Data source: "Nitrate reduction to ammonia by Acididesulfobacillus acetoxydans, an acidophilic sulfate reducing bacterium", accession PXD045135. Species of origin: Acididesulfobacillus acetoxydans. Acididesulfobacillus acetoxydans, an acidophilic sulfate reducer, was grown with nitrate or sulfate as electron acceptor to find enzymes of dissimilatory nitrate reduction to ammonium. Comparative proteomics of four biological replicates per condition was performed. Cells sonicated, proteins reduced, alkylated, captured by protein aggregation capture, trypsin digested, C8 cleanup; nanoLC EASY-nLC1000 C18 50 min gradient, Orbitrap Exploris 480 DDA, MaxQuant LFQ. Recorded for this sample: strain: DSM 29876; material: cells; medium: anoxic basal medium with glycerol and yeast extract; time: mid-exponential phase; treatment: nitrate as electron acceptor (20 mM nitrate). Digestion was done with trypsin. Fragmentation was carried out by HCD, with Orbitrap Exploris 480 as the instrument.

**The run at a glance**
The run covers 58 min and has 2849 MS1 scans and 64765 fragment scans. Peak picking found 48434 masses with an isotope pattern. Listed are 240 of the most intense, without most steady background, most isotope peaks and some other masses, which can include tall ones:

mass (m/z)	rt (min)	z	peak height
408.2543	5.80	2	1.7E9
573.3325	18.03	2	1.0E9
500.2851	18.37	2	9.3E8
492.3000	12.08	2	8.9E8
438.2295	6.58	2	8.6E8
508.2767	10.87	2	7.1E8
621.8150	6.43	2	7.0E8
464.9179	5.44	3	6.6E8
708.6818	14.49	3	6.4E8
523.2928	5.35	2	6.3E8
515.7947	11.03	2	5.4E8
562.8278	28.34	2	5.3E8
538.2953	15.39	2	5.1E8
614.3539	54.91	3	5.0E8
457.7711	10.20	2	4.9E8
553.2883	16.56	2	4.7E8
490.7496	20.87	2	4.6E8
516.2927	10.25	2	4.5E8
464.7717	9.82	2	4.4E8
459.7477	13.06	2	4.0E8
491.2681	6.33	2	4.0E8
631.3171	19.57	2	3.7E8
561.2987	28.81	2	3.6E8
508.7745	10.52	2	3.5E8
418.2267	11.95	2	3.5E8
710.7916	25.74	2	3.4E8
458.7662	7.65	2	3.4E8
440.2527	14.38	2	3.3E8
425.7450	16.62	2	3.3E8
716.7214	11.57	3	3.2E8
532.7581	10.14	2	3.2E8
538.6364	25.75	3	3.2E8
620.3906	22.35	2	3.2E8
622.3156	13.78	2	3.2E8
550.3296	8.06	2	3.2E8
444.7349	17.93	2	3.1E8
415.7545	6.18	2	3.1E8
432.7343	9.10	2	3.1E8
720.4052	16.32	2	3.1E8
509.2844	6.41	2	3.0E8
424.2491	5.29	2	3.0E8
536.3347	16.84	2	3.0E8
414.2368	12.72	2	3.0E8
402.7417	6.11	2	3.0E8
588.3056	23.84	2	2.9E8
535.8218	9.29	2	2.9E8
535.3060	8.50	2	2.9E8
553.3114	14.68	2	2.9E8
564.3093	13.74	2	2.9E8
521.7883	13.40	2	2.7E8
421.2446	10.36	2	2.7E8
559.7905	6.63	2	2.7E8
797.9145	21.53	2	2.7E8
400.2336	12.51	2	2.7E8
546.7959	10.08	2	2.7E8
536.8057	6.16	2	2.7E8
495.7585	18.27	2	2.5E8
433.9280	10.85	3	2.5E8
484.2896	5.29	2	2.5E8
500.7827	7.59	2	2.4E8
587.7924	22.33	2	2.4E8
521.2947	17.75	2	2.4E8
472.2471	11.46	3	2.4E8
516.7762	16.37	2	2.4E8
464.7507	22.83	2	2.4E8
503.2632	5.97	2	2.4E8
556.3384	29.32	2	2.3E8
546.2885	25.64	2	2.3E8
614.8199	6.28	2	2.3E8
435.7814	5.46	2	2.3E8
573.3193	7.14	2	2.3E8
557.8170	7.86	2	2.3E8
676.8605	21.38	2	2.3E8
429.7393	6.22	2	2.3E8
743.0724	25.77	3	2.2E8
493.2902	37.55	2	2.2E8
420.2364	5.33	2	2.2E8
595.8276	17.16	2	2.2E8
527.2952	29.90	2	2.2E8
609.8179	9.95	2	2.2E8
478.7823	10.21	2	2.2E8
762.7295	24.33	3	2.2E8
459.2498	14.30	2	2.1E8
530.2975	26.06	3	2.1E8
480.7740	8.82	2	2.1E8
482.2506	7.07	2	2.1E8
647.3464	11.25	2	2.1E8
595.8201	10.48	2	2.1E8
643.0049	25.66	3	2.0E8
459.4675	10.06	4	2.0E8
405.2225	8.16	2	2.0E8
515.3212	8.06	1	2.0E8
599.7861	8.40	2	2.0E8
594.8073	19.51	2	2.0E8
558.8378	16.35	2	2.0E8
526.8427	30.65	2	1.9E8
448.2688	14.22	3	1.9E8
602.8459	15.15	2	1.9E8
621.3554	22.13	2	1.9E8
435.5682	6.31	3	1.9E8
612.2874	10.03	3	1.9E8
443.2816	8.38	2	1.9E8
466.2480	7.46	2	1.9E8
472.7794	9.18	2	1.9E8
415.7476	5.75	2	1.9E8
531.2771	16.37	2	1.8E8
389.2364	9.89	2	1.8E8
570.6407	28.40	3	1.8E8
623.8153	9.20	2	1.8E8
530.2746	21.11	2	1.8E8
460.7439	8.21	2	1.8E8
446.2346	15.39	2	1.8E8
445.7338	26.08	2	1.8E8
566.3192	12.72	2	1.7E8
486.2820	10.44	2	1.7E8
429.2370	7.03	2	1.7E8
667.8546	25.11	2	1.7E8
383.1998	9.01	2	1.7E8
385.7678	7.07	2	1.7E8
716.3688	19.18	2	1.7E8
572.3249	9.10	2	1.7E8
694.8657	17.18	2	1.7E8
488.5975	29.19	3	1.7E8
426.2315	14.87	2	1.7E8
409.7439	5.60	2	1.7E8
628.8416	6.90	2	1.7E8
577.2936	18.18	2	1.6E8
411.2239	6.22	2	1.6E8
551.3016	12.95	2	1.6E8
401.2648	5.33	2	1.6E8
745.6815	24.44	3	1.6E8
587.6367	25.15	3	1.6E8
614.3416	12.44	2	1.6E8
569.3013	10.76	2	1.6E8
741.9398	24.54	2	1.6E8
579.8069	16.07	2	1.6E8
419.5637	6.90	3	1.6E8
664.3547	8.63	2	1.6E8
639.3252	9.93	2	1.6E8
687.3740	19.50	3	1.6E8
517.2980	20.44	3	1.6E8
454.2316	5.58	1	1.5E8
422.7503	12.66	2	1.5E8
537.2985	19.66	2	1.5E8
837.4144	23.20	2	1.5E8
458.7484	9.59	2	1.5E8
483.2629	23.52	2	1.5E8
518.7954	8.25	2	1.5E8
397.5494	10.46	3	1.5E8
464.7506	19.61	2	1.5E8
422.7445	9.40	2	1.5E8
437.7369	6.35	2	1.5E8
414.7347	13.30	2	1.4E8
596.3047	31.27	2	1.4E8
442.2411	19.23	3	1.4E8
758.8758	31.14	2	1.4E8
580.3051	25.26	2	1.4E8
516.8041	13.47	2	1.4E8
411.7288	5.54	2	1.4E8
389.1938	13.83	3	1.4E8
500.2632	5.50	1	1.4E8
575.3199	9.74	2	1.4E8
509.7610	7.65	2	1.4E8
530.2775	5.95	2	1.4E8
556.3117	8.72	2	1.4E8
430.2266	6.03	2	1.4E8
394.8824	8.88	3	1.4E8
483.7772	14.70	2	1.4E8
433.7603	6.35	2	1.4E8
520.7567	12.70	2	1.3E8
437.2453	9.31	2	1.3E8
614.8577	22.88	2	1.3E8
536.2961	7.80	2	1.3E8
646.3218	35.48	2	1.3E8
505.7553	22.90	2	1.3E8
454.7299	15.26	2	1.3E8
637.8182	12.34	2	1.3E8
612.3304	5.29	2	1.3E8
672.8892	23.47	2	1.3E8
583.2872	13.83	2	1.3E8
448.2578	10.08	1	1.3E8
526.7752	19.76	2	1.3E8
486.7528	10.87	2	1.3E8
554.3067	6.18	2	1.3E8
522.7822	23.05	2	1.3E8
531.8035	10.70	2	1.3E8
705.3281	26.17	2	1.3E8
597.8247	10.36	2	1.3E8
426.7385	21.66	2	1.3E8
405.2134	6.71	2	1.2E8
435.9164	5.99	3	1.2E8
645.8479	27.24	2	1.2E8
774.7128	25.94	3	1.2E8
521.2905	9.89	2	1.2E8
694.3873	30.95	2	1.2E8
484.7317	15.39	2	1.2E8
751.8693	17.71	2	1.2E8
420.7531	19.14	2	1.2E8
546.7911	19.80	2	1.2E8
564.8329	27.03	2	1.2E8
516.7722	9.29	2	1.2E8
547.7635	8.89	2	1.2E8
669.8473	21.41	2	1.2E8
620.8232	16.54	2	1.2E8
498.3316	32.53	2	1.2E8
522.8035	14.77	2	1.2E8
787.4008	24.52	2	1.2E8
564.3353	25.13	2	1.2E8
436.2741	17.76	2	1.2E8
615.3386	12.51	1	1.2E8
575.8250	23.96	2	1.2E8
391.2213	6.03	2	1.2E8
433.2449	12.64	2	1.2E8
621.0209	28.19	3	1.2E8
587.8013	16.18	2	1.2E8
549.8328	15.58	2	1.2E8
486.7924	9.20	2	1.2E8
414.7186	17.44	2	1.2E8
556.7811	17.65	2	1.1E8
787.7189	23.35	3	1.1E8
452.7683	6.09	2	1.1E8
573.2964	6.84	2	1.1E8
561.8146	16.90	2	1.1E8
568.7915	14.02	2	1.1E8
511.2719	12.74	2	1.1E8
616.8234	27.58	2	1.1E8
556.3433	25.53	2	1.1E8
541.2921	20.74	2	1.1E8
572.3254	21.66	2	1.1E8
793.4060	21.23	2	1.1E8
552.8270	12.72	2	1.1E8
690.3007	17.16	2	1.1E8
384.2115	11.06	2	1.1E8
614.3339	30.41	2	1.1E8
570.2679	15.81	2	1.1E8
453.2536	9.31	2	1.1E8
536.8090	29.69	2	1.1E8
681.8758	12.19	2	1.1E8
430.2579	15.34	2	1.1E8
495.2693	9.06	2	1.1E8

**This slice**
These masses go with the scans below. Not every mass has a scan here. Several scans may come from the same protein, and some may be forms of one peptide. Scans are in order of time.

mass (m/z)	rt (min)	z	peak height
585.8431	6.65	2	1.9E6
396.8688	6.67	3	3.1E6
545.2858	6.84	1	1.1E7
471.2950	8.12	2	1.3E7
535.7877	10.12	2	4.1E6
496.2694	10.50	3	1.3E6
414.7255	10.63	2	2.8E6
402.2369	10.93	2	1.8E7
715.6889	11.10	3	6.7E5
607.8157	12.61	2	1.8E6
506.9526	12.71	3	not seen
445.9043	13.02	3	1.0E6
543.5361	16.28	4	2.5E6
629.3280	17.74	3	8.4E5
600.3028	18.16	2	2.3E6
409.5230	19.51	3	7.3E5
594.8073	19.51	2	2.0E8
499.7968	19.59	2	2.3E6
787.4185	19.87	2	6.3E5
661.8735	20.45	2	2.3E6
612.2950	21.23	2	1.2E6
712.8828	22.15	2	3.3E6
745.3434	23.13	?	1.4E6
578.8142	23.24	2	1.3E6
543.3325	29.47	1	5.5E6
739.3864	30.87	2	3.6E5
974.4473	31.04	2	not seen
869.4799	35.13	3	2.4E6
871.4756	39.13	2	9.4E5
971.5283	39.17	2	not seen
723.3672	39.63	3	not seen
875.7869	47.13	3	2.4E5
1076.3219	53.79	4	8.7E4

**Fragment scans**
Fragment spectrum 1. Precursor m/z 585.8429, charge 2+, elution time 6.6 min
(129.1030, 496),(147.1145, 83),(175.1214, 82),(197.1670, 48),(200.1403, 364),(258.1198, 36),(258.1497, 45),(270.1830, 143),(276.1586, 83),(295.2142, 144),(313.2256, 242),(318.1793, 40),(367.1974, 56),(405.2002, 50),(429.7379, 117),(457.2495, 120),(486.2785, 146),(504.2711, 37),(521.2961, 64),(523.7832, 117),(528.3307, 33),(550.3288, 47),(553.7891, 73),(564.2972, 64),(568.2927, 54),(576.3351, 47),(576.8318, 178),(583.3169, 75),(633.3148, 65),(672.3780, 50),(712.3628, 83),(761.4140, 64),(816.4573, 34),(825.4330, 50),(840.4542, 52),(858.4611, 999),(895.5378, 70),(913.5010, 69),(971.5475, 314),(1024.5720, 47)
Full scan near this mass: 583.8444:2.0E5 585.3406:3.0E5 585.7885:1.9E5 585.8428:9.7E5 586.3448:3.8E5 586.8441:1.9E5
Fragment assignments:
ion	m/z
y7	858.4611
y1-H2O	129.1030
b2	200.1403
y8	971.5475
b3	313.2256
p-H2O²⁺	576.8318
y8²⁺	486.2785
b3-H2O	295.2142
y7²⁺	429.7379
int PKEVEE	712.3628
y1	147.1145
y2	276.1586
int PKEVE	583.3169
b8	895.5378
y5	633.3148
y6	761.4140
y7-H2O	840.4542
y3	405.2002
y9²⁺	550.3288
b9	1024.5720
y2-H2O	258.1497
y4	504.2711
Proposed sequence: AKLPKEVEEK
How sure: 0.99
Close rivals: none
From: Lon protease (lon, A0A8S0WDQ5)

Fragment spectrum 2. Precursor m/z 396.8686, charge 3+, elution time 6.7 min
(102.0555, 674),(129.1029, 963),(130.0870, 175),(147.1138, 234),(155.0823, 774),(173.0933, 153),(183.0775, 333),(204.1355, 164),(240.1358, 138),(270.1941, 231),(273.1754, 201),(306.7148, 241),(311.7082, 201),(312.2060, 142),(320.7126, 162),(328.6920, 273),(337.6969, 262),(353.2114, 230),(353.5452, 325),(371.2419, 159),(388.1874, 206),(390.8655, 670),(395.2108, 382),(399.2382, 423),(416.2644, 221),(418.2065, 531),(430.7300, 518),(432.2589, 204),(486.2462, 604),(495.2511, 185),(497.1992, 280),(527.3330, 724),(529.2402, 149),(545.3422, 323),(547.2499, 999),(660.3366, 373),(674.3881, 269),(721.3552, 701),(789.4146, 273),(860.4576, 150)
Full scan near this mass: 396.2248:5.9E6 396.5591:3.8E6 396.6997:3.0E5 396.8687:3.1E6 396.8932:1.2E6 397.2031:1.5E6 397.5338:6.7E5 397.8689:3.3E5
Fragment assignments:
ion	m/z
y1-H2O	129.1029
y4-H2O	527.3330
immonium E	102.0555
p-H2O³⁺	390.8655
y8-H2O²⁺	486.2462
y7²⁺	430.7300
y6²⁺	395.2108
b2-NH3	183.0775
y4	545.3422
b5-H2O	497.1992
y6	789.4146
y5-H2O²⁺	328.6920
y5	674.3881
y5²⁺	337.6969
y1	147.1138
y3	432.2589
y4²⁺	273.1754
y8²⁺	495.2511
y1-NH3	130.0870
y7	860.4576
Proposed sequence: QAEADELREK
How sure: 0.99
Close rivals: none
From: Lon protease (lon, A0A8S0WDQ5)
Probable second peptide in the scan: RLEKLENRE (3+, m/z 396.22): b2 270.1941, b3 399.2382, y3 418.2065, y4 547.2499, y5 660.3366

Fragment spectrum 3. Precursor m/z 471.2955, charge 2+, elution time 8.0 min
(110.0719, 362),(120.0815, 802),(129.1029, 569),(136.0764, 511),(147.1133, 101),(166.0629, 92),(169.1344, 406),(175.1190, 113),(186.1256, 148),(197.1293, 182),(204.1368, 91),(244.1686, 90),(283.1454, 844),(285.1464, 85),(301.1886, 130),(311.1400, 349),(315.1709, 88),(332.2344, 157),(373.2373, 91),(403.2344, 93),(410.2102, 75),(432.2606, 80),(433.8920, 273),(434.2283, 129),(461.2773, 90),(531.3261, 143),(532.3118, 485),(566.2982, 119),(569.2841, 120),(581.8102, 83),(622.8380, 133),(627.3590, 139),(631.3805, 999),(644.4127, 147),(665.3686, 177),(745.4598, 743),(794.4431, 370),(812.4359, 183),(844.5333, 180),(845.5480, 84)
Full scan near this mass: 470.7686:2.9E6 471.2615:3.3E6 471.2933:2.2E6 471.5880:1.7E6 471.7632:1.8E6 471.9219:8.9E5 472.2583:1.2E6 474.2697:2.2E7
Fragment assignments:
ion	m/z
y6	745.4598
a2	169.1344
b2	197.1293
y7	844.5333
y5	644.4127
y4	531.3261
y1	175.1190
y6²⁺	373.2373
y3	432.2606
Proposed sequence: PVTLVKER
How sure: 0.99
Close rivals: none
From: CO dehydrogenase/acetyl-CoA synthase delta subunit (DEACI_1301, A0A8S0Y3A1)

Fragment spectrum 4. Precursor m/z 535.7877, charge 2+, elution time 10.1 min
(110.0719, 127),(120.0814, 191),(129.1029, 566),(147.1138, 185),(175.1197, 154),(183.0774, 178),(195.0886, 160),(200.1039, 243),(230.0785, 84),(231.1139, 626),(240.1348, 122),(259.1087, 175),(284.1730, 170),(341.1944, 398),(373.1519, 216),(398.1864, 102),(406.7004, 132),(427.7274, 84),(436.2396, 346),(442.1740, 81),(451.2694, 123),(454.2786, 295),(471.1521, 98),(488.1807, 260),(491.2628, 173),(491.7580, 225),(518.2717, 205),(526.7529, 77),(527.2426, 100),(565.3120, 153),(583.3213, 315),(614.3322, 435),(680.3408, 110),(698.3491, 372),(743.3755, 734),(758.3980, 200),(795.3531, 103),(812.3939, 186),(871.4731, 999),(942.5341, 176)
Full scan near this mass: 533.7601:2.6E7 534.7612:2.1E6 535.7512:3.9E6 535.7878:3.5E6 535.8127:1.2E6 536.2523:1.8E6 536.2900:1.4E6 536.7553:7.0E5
Fragment assignments:
ion	m/z
y6	871.4731
y5	743.3755
y4	614.3322
y6²⁺	436.2396
b2	200.1039
y7-NH3²⁺	491.7580
b2-NH3	183.0774
y7-H2O²⁺	491.2628
y1	175.1197
y3	451.2694
y6-NH3²⁺	427.7274
Proposed sequence: AQKEYYLR
How sure: 0.99
Close rivals: none
From: Lon protease (lon, A0A8S0WDQ5)

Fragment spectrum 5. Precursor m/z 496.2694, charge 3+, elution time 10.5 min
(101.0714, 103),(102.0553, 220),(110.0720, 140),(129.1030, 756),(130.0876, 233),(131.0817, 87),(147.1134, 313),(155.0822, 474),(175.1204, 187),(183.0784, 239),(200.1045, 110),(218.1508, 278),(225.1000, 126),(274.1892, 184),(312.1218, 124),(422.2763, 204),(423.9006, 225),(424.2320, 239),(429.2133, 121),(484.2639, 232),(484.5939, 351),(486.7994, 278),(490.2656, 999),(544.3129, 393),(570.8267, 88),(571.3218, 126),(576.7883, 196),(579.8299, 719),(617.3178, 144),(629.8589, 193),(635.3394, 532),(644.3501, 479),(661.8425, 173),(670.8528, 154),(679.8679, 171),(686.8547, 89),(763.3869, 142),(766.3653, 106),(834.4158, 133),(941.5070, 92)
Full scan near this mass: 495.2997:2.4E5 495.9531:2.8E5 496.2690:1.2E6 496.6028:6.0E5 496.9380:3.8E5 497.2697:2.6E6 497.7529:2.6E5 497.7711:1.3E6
Compared with scan 2, the neutral mass is about 298.20 Da heavier. The peaks in common include that scan's y1. Shifted by that mass, divided by the ion's charge: scan 2's y4²⁺ to 422.2763 (y7²⁺ here), y5²⁺ to 486.7994 (y8²⁺ here), y6²⁺ to 544.3129 (y9²⁺ here), y7²⁺ to 579.8299 (y10²⁺ here), y8²⁺ to 644.3501 (y11²⁺ here).
Fragment assignments:
ion	m/z
p-H2O³⁺	490.2656
y1-H2O	129.1030
y10²⁺	579.8299
y11-H2O²⁺	635.3394
y11²⁺	644.3501
y9²⁺	544.3129
y1	147.1134
y2	218.1508
y8²⁺	486.7994
b2-NH3	183.0784
y1-NH3	130.0876
immonium E	102.0553
y7²⁺	422.2763
b10-H2O²⁺	576.7883
b12-H2O²⁺	661.8425
y12²⁺	679.8679
b12²⁺	670.8528
y10-NH3²⁺	571.3218
b3-NH3	312.1218
b2	200.1045
a1	101.0714
y10-H2O²⁺	570.8267
Proposed sequence: QAEADELREKVAK
How sure: 0.99
Close rivals: none
From: Lon protease (lon, A0A8S0WDQ5)

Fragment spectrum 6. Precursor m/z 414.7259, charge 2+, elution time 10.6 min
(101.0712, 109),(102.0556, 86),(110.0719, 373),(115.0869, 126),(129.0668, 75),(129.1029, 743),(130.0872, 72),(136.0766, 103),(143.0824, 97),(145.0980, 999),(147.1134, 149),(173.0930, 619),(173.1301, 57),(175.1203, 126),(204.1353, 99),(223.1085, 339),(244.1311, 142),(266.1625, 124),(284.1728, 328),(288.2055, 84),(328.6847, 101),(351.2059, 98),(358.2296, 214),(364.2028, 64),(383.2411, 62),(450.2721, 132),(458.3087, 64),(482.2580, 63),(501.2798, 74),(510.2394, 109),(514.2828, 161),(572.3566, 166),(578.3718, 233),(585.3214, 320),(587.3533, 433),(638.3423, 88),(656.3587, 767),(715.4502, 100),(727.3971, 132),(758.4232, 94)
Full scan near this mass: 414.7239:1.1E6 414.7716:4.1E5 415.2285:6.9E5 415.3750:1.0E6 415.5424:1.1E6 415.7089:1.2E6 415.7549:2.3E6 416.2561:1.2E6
Fragment assignments:
ion	m/z
a2	145.0980
y6	656.3587
y1-H2O	129.1029
b2	173.0930
immonium H	110.0719
y2	284.1728
y5	585.3214
y4	514.2828
y1	147.1134
b3	244.1311
y7	727.3971
int AA-CO	115.0869
y2-H2O	266.1625
y6²⁺	328.6847
int AA	143.0824
y1-NH3	130.0872
y7²⁺	364.2028
y3	383.2411
Proposed sequence: TAAAMVHK
How sure: 0.99
Close rivals: none
From: CO dehydrogenase/acetyl-CoA synthase delta subunit (DEACI_1301, A0A8S0Y3A1)

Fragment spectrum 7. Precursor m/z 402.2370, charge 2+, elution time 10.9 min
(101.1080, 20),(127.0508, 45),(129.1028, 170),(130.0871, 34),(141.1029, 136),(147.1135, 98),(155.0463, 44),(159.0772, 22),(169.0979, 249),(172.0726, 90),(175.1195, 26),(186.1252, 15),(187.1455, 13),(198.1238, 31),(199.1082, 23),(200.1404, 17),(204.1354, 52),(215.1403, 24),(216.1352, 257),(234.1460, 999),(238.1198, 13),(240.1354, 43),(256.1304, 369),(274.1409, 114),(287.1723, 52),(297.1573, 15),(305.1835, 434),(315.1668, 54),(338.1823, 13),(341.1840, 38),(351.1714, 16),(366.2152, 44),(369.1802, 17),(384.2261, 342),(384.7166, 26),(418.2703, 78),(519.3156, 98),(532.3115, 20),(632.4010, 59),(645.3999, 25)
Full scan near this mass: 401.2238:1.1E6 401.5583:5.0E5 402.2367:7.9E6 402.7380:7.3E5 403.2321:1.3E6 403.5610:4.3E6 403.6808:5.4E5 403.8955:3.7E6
Fragment assignments:
ion	m/z
y3	305.1835
y1-H2O	129.1028
y1	147.1135
y5	519.3156
b2	172.0726
y4	418.2703
y6	632.4010
y2	204.1354
y3-H2O	287.1723
b2-NH3	155.0463
y1-NH3	130.0871
immonium K	101.1080
b4-NH3	369.1802
y2-H2O	186.1252
Proposed sequence: GNLTLTGK
How sure: 0.99
Close rivals: none
From: Lon protease (lon, A0A8S0WDQ5)

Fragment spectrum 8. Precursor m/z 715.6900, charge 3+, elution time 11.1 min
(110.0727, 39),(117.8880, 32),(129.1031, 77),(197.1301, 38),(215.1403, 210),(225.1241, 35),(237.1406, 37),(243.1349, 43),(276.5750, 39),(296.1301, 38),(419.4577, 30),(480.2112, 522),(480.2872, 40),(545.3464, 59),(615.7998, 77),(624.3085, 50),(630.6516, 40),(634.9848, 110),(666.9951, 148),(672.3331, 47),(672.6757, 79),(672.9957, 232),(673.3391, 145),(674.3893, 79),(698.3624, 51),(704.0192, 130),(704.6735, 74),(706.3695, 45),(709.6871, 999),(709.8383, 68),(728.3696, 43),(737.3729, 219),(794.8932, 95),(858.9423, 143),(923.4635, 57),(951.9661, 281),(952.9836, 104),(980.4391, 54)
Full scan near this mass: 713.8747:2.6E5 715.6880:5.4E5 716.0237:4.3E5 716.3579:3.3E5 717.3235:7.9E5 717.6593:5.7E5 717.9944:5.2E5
Fragment assignments:
ion	m/z
p-H2O³⁺	709.6871
y16²⁺	951.9661
y12²⁺	737.3729
a2	215.1403
y14²⁺	858.9423
y16³⁺	634.9848
y13²⁺	794.8932
y5	674.3893
y17³⁺	672.6757
y1-H2O	129.1031
y4	545.3464
y15²⁺	923.4635
b6	672.3331
y12-H2O²⁺	728.3696
b2	243.1349
b2-H2O	225.1241
Proposed sequence: ELGEKDERQAEADELREK
How sure: 0.90
Close rivals: none
From: Lon protease (lon, A0A8S0WDQ5)

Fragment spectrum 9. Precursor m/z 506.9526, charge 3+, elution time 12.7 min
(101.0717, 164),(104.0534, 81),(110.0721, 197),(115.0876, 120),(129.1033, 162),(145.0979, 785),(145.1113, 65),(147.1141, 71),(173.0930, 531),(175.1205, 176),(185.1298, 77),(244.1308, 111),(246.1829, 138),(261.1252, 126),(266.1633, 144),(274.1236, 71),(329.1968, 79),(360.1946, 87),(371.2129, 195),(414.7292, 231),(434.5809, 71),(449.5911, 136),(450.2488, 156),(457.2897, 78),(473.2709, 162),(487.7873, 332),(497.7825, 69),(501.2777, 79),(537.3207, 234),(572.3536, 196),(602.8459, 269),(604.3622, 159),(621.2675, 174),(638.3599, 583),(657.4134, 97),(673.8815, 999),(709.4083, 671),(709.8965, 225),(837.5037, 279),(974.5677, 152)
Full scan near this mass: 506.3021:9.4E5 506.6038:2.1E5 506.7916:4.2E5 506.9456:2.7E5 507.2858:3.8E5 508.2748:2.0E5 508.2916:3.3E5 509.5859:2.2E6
Relative to scan 6, the neutral mass is about 690.40 Da heavier. Recurring here: that scan's b2 and b3. Shifted by that mass, divided by the ion's charge: that scan's y1 to 837.5037 (y7 here), y2 to 974.5677 (y8 here), y6²⁺ to 673.8815 (y12²⁺ here).
Fragment assignments:
ion	m/z
y12²⁺	673.8815
a2	145.0979
y6	709.4083
y11²⁺	638.3599
b2	173.0930
y8²⁺	487.7873
y7	837.5037
y10²⁺	602.8459
y9²⁺	537.3207
immonium H	110.0721
y5	572.3536
y1	175.1205
y13³⁺	473.2709
y8	974.5677
int HK	266.1633
y12³⁺	449.5911
b3	244.1308
immonium M	104.0534
p-NH3³⁺	501.2777
int IA	185.1298
int AAM	274.1236
Proposed sequence: TAAAMVHKHNVIAR
How sure: 0.99
Close rivals: none
From: CO dehydrogenase/acetyl-CoA synthase delta subunit (DEACI_1301, A0A8S0Y3A1)

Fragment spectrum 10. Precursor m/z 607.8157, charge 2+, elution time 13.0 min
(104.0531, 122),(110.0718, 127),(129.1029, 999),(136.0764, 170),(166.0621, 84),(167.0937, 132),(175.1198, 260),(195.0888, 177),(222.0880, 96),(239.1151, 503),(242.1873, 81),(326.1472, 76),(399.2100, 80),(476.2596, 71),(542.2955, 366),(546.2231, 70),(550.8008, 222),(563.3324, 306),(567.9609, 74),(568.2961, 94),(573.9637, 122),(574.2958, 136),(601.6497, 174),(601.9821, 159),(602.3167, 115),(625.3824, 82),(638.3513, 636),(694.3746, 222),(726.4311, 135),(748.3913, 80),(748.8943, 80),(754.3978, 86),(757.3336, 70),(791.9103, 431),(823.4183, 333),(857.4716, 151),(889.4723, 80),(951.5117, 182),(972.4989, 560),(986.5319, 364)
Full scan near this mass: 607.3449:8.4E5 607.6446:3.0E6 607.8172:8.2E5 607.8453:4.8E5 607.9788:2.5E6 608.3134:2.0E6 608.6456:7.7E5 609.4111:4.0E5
Fragment assignments:
ion	m/z
y11²⁺	542.2955
y10	986.5319
y1	175.1198
immonium M	104.0531
y9	889.4723
Proposed sequence: MPPASAEGTVVR
How sure: 0.90
Close rivals: none
From: Lon protease (lon, A0A8S0WDQ5)
Probable second peptide in the scan: THSGYPGGLKEMPYKR (3+, m/z 607.64): b2 239.1151, b3 326.1472, y4 563.3324, y5 694.3746, b8 757.3336, y6 823.4183, y7 951.5117

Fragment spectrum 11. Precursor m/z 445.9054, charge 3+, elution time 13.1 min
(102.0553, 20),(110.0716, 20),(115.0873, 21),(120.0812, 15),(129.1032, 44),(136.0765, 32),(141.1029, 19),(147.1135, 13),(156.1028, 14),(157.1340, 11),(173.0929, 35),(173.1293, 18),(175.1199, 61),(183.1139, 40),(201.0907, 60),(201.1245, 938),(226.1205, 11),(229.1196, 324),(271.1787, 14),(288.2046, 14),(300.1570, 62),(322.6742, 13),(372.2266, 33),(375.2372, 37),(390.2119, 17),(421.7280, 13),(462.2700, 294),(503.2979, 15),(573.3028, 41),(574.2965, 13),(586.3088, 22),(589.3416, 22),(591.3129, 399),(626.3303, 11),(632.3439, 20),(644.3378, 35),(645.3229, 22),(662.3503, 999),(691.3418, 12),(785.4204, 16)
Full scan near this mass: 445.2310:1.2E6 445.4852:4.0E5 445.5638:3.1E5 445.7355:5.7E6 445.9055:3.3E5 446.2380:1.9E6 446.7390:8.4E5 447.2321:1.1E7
Fragment assignments:
ion	m/z
b2	201.1245
y1-H2O	129.1032
b2-H2O	183.1139
y3	372.2266
immonium Y	136.0765
b5	589.3416
a2	173.1293
y1	147.1135
Proposed sequence: SLKPYPYDPQK
How sure: 0.55
Close rivals: none
From: Glutathione-binding protein GsiB (DEACI_3785, A0A8S0X7J9), if the peptide is right

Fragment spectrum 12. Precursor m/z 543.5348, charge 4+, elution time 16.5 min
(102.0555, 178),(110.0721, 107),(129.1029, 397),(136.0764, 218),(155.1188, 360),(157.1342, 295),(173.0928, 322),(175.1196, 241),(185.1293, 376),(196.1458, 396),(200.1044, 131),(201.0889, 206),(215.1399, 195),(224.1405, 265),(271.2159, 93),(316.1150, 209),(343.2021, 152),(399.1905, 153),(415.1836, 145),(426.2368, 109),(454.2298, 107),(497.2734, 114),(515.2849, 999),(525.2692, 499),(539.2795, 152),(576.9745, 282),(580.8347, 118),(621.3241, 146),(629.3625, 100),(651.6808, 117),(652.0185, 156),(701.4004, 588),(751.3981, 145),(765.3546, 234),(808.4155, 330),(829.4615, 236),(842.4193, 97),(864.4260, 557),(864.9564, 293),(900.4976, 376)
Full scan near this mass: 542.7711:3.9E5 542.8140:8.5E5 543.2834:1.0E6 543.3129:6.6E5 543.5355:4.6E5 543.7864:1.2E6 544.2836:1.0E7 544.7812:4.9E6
Fragment assignments:
ion	m/z
y13²⁺	808.4155
a2	173.0928
y14²⁺	864.9564
y14³⁺	576.9745
y1	175.1196
immonium Y	136.0764
b2	201.0889
immonium E	102.0555
y13³⁺	539.2795
y12²⁺	751.3981
immonium H	110.0721
y10²⁺	629.3625
Proposed sequence: AEEILNEDHYGLQKVKER
How sure: 0.90
Close rivals: none
From: Lon protease (lon, A0A8S0WDQ5)

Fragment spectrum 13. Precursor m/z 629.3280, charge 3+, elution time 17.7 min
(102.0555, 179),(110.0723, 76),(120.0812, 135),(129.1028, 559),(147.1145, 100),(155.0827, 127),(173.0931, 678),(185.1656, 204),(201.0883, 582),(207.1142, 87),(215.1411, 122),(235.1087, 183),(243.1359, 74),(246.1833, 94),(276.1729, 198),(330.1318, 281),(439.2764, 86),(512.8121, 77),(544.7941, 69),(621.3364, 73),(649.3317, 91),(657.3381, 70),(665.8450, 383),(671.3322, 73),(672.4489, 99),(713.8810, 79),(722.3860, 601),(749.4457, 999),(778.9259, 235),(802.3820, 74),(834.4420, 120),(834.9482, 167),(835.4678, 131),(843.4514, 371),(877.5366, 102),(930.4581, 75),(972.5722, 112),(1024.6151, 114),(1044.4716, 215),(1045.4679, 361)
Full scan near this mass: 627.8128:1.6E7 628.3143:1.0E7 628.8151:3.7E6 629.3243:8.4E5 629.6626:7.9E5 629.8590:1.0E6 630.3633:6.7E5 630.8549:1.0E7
Relative to scan 12, this peptide measures about 285.15 Da lighter. The peaks in common include that scan's b2. Shifted by that mass, divided by the ion's charge: scan 12's y13²⁺ to 665.8450 (y11²⁺ here), y14²⁺ to 722.3860 (y12²⁺ here).
Fragment assignments:
ion	m/z
a2	173.0931
y12²⁺	722.3860
b2	201.0883
y1-H2O	129.1028
y11²⁺	665.8450
y14²⁺	843.4514
b3	330.1318
y13²⁺	778.9259
immonium E	102.0555
y14-NH3²⁺	834.9482
int EI-CO	215.1411
y14-H2O²⁺	834.4420
y8	972.5722
y1	147.1145
y6	672.4489
y2	246.1833
y12-NH3²⁺	713.8810
immonium H	110.0723
int EI	243.1359
y11-NH3²⁺	657.3381
Proposed sequence: AEEILNEDHYGLQKVK
How sure: 0.99
Close rivals: none
From: Lon protease (lon, A0A8S0WDQ5)

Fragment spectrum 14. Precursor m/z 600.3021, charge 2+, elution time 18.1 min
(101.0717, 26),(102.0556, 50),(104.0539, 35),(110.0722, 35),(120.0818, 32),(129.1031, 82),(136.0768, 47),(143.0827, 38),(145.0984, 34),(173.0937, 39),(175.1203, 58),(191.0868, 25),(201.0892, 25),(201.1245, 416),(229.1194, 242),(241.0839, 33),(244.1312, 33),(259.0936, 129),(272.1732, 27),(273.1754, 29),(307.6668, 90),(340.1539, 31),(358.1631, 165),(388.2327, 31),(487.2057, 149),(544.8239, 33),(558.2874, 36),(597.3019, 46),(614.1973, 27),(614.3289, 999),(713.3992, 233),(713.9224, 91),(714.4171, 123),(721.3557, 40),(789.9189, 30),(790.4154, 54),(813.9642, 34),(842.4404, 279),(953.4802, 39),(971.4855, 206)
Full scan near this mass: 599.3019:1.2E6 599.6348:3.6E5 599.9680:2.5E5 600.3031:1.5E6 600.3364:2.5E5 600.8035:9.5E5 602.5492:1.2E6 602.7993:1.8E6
Fragment assignments:
ion	m/z
y5	614.3289
a2	201.1245
y7	842.4404
b2	229.1194
y6	713.3992
y8	971.4855
b3	358.1631
b4	487.2057
int EE	259.0936
y5²⁺	307.6668
y1	175.1203
immonium E	102.0556
y5-NH3	597.3019
y8-H2O	953.4802
int EE-H2O	241.0839
y3	388.2327
b3-H2O	340.1539
Proposed sequence: DLEEVPENVR
How sure: 0.99
Close rivals: none
From: Lon protease (lon, A0A8S0WDQ5)

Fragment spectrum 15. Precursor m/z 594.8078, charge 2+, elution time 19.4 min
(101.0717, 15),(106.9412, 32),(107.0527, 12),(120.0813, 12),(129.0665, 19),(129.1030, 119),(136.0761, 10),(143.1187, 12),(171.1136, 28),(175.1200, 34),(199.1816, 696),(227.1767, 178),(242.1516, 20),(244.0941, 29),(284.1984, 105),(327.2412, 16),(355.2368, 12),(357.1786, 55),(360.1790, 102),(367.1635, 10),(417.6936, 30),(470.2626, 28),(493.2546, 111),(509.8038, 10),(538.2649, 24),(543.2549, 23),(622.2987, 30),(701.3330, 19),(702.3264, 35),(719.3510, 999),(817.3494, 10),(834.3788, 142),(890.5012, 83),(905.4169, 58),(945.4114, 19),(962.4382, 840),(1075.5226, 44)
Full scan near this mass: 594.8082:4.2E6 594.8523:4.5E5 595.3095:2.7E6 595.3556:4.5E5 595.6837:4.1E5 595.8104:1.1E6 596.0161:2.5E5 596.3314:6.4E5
Fragment assignments:
ion	m/z
y6	719.3510
y9	962.4382
a2	199.1816
b2	227.1767
y7	834.3788
y4	493.2546
b3	284.1984
y6²⁺	360.1790
y8	905.4169
int IGAD	357.1786
y10	1075.5226
y6-NH3	702.3264
y1	175.1200
y5	622.2987
y7²⁺	417.6936
int GAD	244.0941
int IG	171.1136
b5	470.2626
y10²⁺	538.2649
int IGA	242.1516
y9-NH3	945.4114
int GA	129.0665
a4	327.2412
int GA-CO	101.0717
int IG-CO	143.1187
immonium F	120.0813
b4	355.2368
y7-NH3	817.3494
Proposed sequence: LIGADPEGFNR
How sure: 0.99
Close rivals: none
From: CO dehydrogenase/acetyl-CoA synthase delta subunit (DEACI_1301, A0A8S0Y3A1)

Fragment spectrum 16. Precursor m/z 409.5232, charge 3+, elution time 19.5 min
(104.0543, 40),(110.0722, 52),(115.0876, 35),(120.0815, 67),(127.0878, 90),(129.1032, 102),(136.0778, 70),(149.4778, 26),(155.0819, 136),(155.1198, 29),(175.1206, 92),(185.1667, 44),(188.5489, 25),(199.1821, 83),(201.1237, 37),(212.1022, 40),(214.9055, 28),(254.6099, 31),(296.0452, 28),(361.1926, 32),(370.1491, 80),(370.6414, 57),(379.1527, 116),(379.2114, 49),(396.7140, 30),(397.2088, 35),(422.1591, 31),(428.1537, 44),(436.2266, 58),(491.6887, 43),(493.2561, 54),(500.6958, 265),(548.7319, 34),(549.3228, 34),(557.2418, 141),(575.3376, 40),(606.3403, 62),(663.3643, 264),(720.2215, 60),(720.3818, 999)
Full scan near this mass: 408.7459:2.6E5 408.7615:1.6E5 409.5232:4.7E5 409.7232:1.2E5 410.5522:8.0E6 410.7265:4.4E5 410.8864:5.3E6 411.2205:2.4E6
Against scan 15, this peptide measures about 37.95 Da heavier. Recurring here: scan 15's y1 and y4. Shifted by that mass, divided by the ion's charge: that scan's y6²⁺ to 379.1527, y10²⁺ to 557.2418.
Fragment assignments:
ion	m/z
y9²⁺	500.6958
y10²⁺	557.2418
y6²⁺	379.1527
y1	175.1206
a2	199.1821
y6-H2O²⁺	370.1491
immonium F	120.0815
y3	436.2266
y6-NH3²⁺	370.6414
y4	493.2561
y7-NH3²⁺	428.1537
y9-H2O²⁺	491.6887
y10-NH3²⁺	548.7319
Proposed sequence: LIGADPEGFNR with a calcium ion in place of two protons (+37.947 Da); the site is not settled
How sure: 0.90
Close rivals: none
From: CO dehydrogenase/acetyl-CoA synthase delta subunit (DEACI_1301, A0A8S0Y3A1)

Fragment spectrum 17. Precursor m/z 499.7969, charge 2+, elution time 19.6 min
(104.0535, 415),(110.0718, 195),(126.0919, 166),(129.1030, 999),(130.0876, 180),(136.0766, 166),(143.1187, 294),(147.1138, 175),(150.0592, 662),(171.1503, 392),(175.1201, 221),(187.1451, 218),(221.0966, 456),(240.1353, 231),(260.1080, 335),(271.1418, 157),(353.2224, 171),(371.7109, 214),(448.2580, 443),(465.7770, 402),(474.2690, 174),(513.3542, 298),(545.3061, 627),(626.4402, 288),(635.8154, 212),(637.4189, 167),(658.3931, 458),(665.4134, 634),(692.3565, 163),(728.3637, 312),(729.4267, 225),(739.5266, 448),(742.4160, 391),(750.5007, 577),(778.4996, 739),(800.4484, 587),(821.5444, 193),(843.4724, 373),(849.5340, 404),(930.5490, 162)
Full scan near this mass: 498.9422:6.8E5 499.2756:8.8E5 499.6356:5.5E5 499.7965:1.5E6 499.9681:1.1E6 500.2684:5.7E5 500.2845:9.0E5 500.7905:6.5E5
Fragment assignments:
ion	m/z
b7	778.4996
y1	150.0592
b6	665.4134
y7	800.4484
a7	750.5007
y2	221.0966
immonium M	104.0535
b8	849.5340
a2	171.1503
a8	821.5444
a6	637.4189
Proposed sequence: VVNRPVIAM
How sure: 0.98
Close rivals: none
From: CO dehydrogenase/acetyl-CoA synthase delta subunit (DEACI_1301, A0A8S0Y3A1)

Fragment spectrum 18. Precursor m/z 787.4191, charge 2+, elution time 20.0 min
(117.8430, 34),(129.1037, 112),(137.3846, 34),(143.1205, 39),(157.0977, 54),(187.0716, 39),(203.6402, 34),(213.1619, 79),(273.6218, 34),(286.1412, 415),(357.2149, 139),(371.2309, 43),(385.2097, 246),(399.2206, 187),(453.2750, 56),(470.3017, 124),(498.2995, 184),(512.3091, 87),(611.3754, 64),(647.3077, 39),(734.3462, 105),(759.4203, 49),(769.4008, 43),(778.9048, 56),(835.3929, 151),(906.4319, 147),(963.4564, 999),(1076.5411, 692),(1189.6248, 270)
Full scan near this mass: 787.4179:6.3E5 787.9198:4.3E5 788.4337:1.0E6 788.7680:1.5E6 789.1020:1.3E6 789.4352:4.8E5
Fragment assignments:
ion	m/z
y10	963.4564
y11	1076.5411
b3	286.1412
y12	1189.6248
b4	385.2097
b5	498.2995
y8	835.3929
y9	906.4319
a4	357.2149
a5	470.3017
a2	129.1037
y7	734.3462
int VI	213.1619
b6	611.3754
p-NH3²⁺	778.9048
b2	157.0977
int GE	187.0716
y6	647.3077
Proposed sequence: VGEVILGATSEQGGTR
How sure: 0.99
Close rivals: none
From: CO dehydrogenase/acetyl-CoA synthase delta subunit (DEACI_1301, A0A8S0Y3A1)

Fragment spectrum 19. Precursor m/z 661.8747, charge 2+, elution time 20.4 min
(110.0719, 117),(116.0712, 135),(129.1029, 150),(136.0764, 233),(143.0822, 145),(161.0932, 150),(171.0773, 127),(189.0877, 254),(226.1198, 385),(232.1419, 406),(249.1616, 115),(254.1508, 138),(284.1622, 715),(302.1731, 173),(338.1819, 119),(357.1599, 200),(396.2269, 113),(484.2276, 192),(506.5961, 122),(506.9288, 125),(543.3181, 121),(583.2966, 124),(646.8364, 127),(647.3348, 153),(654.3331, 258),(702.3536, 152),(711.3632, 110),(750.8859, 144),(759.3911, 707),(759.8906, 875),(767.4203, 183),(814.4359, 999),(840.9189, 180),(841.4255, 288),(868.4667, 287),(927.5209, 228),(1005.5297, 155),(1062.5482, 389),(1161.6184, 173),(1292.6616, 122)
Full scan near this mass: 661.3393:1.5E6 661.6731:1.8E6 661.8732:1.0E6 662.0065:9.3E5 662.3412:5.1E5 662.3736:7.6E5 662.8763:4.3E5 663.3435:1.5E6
Fragment assignments:
ion	m/z
y8	814.4359
y9	927.5209
y1-H2O	129.1029
b2	143.0822
y5	543.3181
b5	396.2269
Proposed sequence: AAGPVLPSSPALDK
How sure: 0.90
Close rivals: none
From: Glutathione-binding protein GsiB (DEACI_3785, A0A8S0X7J9)
Probable second peptide in the scan: STIYPQMVGHTIAVHDGR (3+, m/z 661.34): b2 189.0877, y2 232.1419, b3 302.1731, y4 484.2276, y5 583.2966, y6 654.3331, y7 767.4203, y8 868.4667, y9 1005.5297, y10 1062.5482, y11 1161.6184, y12 1292.6616

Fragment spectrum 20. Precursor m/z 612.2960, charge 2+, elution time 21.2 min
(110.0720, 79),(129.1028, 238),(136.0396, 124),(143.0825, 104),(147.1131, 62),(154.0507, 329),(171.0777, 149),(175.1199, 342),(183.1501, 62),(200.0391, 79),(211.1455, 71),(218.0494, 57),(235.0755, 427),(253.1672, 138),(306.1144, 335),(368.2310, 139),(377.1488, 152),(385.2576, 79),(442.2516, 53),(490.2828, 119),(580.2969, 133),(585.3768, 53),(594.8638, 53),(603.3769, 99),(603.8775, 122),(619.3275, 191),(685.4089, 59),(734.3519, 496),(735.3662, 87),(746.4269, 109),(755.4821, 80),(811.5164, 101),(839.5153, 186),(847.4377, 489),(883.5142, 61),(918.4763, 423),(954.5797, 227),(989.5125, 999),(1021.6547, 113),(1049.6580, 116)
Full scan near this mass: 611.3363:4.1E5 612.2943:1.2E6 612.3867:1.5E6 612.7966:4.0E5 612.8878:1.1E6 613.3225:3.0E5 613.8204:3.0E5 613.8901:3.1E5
Fragment assignments:
ion	m/z
y9	989.5125
y6	734.3519
y7	847.4377
b2	235.0755
y8	918.4763
y1	175.1199
b3	306.1144
y5	619.3275
b4	377.1488
b2-CH4SO	171.0777
p-CH4SO²⁺	580.2969
y4	490.2828
int AA	143.0825
Proposed sequence: SM[+15.9949]AAIDEAMLR
How sure: 0.99
Close rivals: none
From: Lon protease (lon, A0A8S0WDQ5)

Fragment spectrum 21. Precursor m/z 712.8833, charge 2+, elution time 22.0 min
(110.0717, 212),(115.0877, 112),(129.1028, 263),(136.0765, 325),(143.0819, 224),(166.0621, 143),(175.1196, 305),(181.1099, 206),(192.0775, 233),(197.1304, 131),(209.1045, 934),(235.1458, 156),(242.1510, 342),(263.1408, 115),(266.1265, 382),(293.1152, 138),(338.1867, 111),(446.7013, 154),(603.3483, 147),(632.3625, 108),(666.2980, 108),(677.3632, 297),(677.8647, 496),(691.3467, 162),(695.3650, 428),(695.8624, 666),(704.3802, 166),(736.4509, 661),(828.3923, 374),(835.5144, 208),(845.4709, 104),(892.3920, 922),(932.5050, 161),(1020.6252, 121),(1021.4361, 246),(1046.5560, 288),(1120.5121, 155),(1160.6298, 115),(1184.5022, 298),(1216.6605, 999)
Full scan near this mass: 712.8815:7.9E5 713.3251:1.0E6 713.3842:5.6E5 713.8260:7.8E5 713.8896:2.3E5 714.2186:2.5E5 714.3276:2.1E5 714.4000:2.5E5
Fragment assignments:
ion	m/z
y11	1216.6605
b2	209.1045
b3	266.1265
y1	175.1196
y12²⁺	677.3632
y9	1046.5560
immonium H	110.0717
a2	181.1099
y8	932.5050
y5	603.3483
y7	845.4709
Proposed sequence: AHGLNSEILSIDR
How sure: 0.99
Close rivals: none
From: Lon protease (lon, A0A8S0WDQ5)
Probable second peptide in the scan: AAVYEPEM[+15.9949]WDAK (2+, m/z 713.32): b2 143.0819, b3 242.1510, y5 666.2980, y7 892.3920, y8 1021.4361, y9 1184.5022

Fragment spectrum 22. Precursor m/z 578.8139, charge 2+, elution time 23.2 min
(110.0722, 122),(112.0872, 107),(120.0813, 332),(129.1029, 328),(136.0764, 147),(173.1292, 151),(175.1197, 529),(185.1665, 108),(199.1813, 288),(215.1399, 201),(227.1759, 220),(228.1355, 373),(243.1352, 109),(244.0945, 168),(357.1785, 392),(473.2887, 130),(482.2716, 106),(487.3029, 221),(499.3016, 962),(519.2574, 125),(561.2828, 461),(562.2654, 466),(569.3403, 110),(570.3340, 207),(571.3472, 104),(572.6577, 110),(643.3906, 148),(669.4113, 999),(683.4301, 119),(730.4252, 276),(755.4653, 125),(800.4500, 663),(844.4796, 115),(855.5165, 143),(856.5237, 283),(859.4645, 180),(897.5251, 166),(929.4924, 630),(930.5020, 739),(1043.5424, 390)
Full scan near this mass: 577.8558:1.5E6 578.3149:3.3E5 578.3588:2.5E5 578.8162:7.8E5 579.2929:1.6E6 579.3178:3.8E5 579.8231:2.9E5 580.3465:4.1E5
Fragment assignments:
ion	m/z
y6	669.4113
y4	499.3016
y8 M+1	930.5020
y7	800.4500
y8	929.4924
y1	175.1197
b3	357.1785
y9	1043.5424
b2	228.1355
int NE	244.0945
immonium R-NH3	112.0872
y4-NH3	482.2716
Proposed sequence: INEMGLPLNR
How sure: 0.99
Close rivals: none
From: CO dehydrogenase/acetyl-CoA synthase delta subunit (DEACI_1301, A0A8S0Y3A1)

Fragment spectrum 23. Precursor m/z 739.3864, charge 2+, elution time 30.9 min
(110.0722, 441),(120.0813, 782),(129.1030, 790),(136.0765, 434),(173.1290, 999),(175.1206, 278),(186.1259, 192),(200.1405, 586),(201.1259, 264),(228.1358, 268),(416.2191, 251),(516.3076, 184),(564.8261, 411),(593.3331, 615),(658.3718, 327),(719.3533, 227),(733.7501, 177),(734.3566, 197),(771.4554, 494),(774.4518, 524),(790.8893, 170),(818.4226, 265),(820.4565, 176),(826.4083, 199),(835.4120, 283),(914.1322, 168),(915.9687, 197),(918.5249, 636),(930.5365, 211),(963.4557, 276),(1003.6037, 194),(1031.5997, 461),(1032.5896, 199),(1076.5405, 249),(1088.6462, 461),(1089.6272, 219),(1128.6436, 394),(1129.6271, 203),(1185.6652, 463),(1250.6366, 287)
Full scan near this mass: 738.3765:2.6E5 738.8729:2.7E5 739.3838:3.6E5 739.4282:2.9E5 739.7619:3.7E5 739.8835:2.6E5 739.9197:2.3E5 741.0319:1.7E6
Fragment assignments:
ion	m/z
y1-H2O	129.1030
immonium F	120.0813
a2	200.1405
y12	1250.6366
b2	228.1358
y8	818.4226
y4	416.2191
y7	719.3533
y2-H2O	186.1259
Proposed sequence: NIFDGLVTTTPDGK
How sure: 0.90
Close rivals: none
From: Glutathione-binding protein GsiB (DEACI_3785, A0A8S0X7J9)
Probable second peptide in the scan: RPIGSFIFLGPTGVGKTELAR (3+, m/z 739.43): y1 175.1206, b6 658.3718, b7 771.4554, y7 774.4518, b8 918.5249, y11 1128.6436, y12 1185.6652

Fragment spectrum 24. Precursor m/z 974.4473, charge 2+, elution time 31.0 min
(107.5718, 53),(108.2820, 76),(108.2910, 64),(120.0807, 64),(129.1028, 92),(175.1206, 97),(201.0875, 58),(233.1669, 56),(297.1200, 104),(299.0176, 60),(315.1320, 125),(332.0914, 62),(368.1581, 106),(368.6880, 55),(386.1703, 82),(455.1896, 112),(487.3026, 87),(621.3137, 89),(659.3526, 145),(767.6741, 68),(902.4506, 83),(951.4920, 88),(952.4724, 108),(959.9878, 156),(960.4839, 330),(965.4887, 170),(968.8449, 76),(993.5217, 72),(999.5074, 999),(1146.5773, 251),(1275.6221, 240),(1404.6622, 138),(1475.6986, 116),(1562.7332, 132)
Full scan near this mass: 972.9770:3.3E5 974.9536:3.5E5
Fragment assignments:
ion	m/z
y9	999.5074
y10	1146.5773
y11	1275.6221
y6	659.3526
y12	1404.6622
y14	1562.7332
b3	315.1320
y13	1475.6986
b5-H2O	455.1896
b4-H2O	368.1581
b3-H2O	297.1200
y1	175.1206
y4	487.3026
y8	902.4506
b4	386.1703
immonium F	120.0807
b2	201.0875
Proposed sequence: EANASAEEFPGWGDLAQR
How sure: 0.99
Close rivals: none
From: CO dehydrogenase/acetyl-CoA synthase delta subunit (DEACI_1301, A0A8S0Y3A1)

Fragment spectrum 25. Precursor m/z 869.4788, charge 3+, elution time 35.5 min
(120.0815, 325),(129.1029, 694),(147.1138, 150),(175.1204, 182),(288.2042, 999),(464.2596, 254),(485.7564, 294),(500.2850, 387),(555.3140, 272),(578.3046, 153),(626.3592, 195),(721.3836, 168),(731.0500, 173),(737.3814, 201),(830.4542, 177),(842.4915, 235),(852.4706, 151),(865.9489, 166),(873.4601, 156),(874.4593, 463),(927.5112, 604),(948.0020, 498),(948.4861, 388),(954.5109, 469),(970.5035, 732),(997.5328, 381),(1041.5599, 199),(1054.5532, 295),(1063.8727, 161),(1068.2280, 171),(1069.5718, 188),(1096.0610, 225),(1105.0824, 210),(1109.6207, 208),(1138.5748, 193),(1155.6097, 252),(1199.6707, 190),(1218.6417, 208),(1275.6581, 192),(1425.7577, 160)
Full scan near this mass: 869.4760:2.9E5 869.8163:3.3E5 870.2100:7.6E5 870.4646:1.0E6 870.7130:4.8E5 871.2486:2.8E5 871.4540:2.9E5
Fragment assignments:
ion	m/z
y8	970.5035
y1-H2O	129.1029
y8²⁺	485.7564
b10²⁺	555.3140
b10	1109.6207
y9	1069.5718
y7	873.4601
y1	147.1138
Proposed sequence: VVNRPVIAMEVTDIVPPW[+15.9949]NEAIK
How sure: 0.35
Close rivals: none
From: CO dehydrogenase/acetyl-CoA synthase delta subunit (DEACI_1301, A0A8S0Y3A1), if the peptide is right

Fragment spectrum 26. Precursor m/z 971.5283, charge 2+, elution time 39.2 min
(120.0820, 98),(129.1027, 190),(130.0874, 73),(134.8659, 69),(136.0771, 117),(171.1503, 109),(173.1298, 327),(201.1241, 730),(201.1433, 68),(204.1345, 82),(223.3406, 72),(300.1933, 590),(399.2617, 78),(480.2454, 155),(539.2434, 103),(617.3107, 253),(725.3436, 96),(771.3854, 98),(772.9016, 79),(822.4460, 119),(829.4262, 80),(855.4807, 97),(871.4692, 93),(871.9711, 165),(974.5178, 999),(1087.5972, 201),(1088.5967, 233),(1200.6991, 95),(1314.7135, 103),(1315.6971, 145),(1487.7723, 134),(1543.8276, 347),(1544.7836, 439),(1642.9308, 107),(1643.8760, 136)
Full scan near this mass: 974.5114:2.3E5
Fragment assignments:
ion	m/z
y8	974.5178
b2	201.1241
b3	300.1933
a2	173.1298
y5	617.3107
y9 M+1	1088.5967
y9	1087.5972
y1-H2O	129.1027
y16²⁺ M+1	871.9711
y4	480.2454
y11	1314.7135
immonium F	120.0820
int PFLHFE	771.3854
b8-NH3	725.3436
y10	1200.6991
y16²⁺	871.4692
y2	204.1345
b4	399.2617
y1-NH3	130.0874
Proposed sequence: TVVVGGDNLLPFLHFEGK
How sure: 0.99
Close rivals: none
From: CO dehydrogenase/acetyl-CoA synthase delta subunit (DEACI_1301, A0A8S0Y3A1)

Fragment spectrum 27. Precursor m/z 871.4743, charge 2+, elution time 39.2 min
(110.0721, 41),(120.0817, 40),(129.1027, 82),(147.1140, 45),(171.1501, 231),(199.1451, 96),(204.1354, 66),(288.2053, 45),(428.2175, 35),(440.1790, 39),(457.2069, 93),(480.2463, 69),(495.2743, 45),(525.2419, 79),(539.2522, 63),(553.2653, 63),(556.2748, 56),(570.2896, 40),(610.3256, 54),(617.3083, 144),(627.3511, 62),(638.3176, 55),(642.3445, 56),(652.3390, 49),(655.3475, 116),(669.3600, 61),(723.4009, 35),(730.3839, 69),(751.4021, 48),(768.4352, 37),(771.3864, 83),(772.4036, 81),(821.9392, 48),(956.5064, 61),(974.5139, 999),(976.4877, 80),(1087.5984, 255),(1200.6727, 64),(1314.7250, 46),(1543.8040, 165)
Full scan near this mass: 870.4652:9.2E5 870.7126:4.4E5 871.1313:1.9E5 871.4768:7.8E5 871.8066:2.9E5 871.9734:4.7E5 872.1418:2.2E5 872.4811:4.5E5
Compared with scan 26, this peptide measures about 200.11 Da lighter. Shared peaks include that scan's y2, y4, y5, y8, y9, y10 and y11.
Fragment assignments:
ion	m/z
y8	974.5139
y9	1087.5984
a2	171.1501
y14	1543.8040
y5	617.3083
b7	655.3475
b2	199.1451
int PFLHFE	771.3864
y1-H2O	129.1027
y14²⁺	772.4036
y6	730.3839
y4	480.2463
y2	204.1354
y10	1200.6727
a7	627.3511
y8-H2O	956.5064
int PFLHF	642.3445
b7-NH3	638.3176
y15²⁺	821.9392
b8-NH3	751.4021
y11	1314.7250
int PFLH	495.2743
y1	147.1140
immonium H	110.0721
immonium F	120.0817
b8	768.4352
b5	428.2175
Proposed sequence: VVGGDNLLPFLHFEGK
How sure: 0.99
Close rivals: none
From: CO dehydrogenase/acetyl-CoA synthase delta subunit (DEACI_1301, A0A8S0Y3A1)

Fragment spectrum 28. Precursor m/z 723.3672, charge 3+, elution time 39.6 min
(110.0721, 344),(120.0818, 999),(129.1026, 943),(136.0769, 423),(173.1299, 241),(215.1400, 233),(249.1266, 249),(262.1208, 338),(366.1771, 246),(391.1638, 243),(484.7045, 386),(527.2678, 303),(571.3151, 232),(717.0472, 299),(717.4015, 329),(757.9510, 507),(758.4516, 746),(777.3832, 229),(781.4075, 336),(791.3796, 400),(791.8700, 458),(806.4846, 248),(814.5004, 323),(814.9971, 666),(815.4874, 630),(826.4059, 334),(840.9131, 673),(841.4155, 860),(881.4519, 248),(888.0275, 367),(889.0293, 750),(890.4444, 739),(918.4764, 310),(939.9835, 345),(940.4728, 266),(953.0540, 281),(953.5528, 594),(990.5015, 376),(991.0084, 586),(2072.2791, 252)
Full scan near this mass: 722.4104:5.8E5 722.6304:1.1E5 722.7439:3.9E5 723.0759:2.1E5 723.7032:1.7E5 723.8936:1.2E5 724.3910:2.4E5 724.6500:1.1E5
Fragment assignments:
ion	m/z
immonium F	120.0818
y1-H2O	129.1026
y15²⁺ M+1	841.4155
y16²⁺	890.4444
y15²⁺	840.9131
y18²⁺ M+1	991.0084
y14²⁺	791.3796
y18²⁺	990.5015
y17²⁺	939.9835
immonium H	110.0721
Proposed sequence: TSTVVVGGDNLLPFLHFEGK, carrying a calcium ion in place of two protons (+37.947 Da) at an undetermined site
How sure: 0.40
Close rivals: none
From: CO dehydrogenase/acetyl-CoA synthase delta subunit (DEACI_1301, A0A8S0Y3A1), if the peptide is right

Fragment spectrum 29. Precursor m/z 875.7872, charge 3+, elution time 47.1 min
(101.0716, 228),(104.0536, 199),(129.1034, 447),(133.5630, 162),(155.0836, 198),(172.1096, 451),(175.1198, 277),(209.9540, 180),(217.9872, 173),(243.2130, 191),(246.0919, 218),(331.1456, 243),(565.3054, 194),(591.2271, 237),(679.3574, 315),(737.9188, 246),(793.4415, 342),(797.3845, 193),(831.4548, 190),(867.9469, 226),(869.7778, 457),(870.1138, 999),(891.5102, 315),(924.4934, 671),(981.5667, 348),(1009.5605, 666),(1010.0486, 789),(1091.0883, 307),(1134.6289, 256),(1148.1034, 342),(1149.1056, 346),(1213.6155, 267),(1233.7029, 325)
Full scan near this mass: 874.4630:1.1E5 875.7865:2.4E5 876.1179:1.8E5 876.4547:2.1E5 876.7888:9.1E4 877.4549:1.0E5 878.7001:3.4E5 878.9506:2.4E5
Fragment assignments:
ion	m/z
p-NH3³⁺	870.1138
y16²⁺	924.4934
y18²⁺	1009.5605
p-H2O³⁺	869.7778
a2	172.1096
y14-NH3²⁺	793.4415
y20²⁺	1148.1034
y11	1233.7029
y6	679.3574
y8	891.5102
y19²⁺	1091.0883
y1	175.1198
y21²⁺	1213.6155
y10	1134.6289
y13²⁺	737.9188
b3	331.1456
b5-NH3	591.2271
a1	101.0716
int MN	246.0919
immonium M	104.0536
y5	565.3054
Proposed sequence: QAMNYGINMQQIVDKVLNGYAVR
How sure: 0.99
Close rivals: none
From: Glutathione-binding protein GsiB (DEACI_3785, A0A8S0X7J9)

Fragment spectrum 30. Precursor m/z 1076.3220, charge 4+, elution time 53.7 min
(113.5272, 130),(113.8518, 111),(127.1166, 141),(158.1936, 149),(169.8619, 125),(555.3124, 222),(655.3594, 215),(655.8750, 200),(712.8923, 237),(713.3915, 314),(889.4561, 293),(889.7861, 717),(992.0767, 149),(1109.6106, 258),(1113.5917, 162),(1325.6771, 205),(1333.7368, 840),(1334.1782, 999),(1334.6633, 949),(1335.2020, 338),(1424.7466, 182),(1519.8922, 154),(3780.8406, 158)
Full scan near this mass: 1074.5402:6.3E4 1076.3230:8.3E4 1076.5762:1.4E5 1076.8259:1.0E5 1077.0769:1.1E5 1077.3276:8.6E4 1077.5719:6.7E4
Fragment assignments:
ion	m/z
y24³⁺ M+1	889.7861
b13²⁺ M+1	713.3915
y24³⁺	889.4561
b10	1109.6106
b13²⁺	712.8923
b10²⁺	555.3124
b12²⁺	655.3594
b13	1424.7466
Proposed sequence: VVNRPVIAMEVTDIVPPWNEAIKAQFGDVLDNPAAWAQK
How sure: 0.60
Close rivals: none
From: CO dehydrogenase/acetyl-CoA synthase delta subunit (DEACI_1301, A0A8S0Y3A1), if the peptide is right

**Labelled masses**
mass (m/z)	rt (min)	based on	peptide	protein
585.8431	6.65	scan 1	AKLPKEVEEK	lon
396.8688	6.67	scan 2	QAEADELREK	lon
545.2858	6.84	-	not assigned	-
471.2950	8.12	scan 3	PVTLVKER	CO dehydrogenase/acetyl-CoA synthase delta subunit (A0A8S0Y3A1)
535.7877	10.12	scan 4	AQKEYYLR	lon
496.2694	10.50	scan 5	QAEADELREKVAK	lon
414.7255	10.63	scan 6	TAAAMVHK	CO dehydrogenase/acetyl-CoA synthase delta subunit (A0A8S0Y3A1)
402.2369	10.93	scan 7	GNLTLTGK	lon
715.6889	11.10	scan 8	ELGEKDERQAEADELREK	lon
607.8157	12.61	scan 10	MPPASAEGTVVR	lon
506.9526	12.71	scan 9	TAAAMVHKHNVIAR	CO dehydrogenase/acetyl-CoA synthase delta subunit (A0A8S0Y3A1)
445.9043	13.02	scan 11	SLKPYPYDPQK (uncertain)	Glutathione-binding protein GsiB (A0A8S0X7J9), if the peptide is right
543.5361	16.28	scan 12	AEEILNEDHYGLQKVKER	lon
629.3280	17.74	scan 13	AEEILNEDHYGLQKVK	lon
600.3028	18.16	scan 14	DLEEVPENVR	lon
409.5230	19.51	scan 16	LIGADPEGFNR and a calcium ion in place of two protons (+37.947 Da), position not fixed by the fragments	CO dehydrogenase/acetyl-CoA synthase delta subunit (A0A8S0Y3A1)
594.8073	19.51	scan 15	LIGADPEGFNR	CO dehydrogenase/acetyl-CoA synthase delta subunit (A0A8S0Y3A1)
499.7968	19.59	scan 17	VVNRPVIAM	CO dehydrogenase/acetyl-CoA synthase delta subunit (A0A8S0Y3A1)
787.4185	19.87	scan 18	VGEVILGATSEQGGTR	CO dehydrogenase/acetyl-CoA synthase delta subunit (A0A8S0Y3A1)
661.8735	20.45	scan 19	AAGPVLPSSPALDK	Glutathione-binding protein GsiB (A0A8S0X7J9)
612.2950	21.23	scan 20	SM[+15.9949]AAIDEAMLR	lon
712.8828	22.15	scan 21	AHGLNSEILSIDR	lon
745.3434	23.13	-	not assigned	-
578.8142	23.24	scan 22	INEMGLPLNR	CO dehydrogenase/acetyl-CoA synthase delta subunit (A0A8S0Y3A1)
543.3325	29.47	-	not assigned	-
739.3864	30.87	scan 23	NIFDGLVTTTPDGK	Glutathione-binding protein GsiB (A0A8S0X7J9)
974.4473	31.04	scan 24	EANASAEEFPGWGDLAQR	CO dehydrogenase/acetyl-CoA synthase delta subunit (A0A8S0Y3A1)
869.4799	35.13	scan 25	VVNRPVIAMEVTDIVPPW[+15.9949]NEAIK (only a guess)	CO dehydrogenase/acetyl-CoA synthase delta subunit (A0A8S0Y3A1), if the peptide is right
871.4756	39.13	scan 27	VVGGDNLLPFLHFEGK	CO dehydrogenase/acetyl-CoA synthase delta subunit (A0A8S0Y3A1)
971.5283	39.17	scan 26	TVVVGGDNLLPFLHFEGK	CO dehydrogenase/acetyl-CoA synthase delta subunit (A0A8S0Y3A1)
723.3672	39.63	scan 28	TSTVVVGGDNLLPFLHFEGK, carrying a calcium ion in place of two protons (+37.947 Da) at an undetermined site (only a guess)	CO dehydrogenase/acetyl-CoA synthase delta subunit (A0A8S0Y3A1), if the peptide is right
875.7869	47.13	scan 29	QAMNYGINMQQIVDKVLNGYAVR	Glutathione-binding protein GsiB (A0A8S0X7J9)
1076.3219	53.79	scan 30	VVNRPVIAMEVTDIVPPWNEAIKAQFGDVLDNPAAWAQK (uncertain)	CO dehydrogenase/acetyl-CoA synthase delta subunit (A0A8S0Y3A1), if the peptide is right

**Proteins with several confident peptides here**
- Scans 1, 2, 4, 5, 7, 8, 10, 12, 13, 14, 20 and 21: 12 peptides of Lon protease (lon, A0A8S0WDQ5). These scans cover residues 32-42, 221-228, 237-267, 278-289, 313-330, 511-523, 619-626 and 740-749 of its 804 residues.
- Scans 3, 6, 9, 15, 16, 17, 18, 22, 24, 26 and 27: 10 peptides of CO dehydrogenase/acetyl-CoA synthase delta subunit (DEACI_1301, A0A8S0Y3A1). These scans cover residues 2-9, 14-29, 32-58, 102-112, 173-186, 201-210 and 262-279 of its 324 residues. Scans 25, 28 and 30 may belong here too.
- Scans 19, 23 and 29: 3 peptides of Glutathione-binding protein GsiB (DEACI_3785, A0A8S0X7J9). These scans cover residues 158-171 and 397-433 of its 613 residues. Scan 11 may belong here too.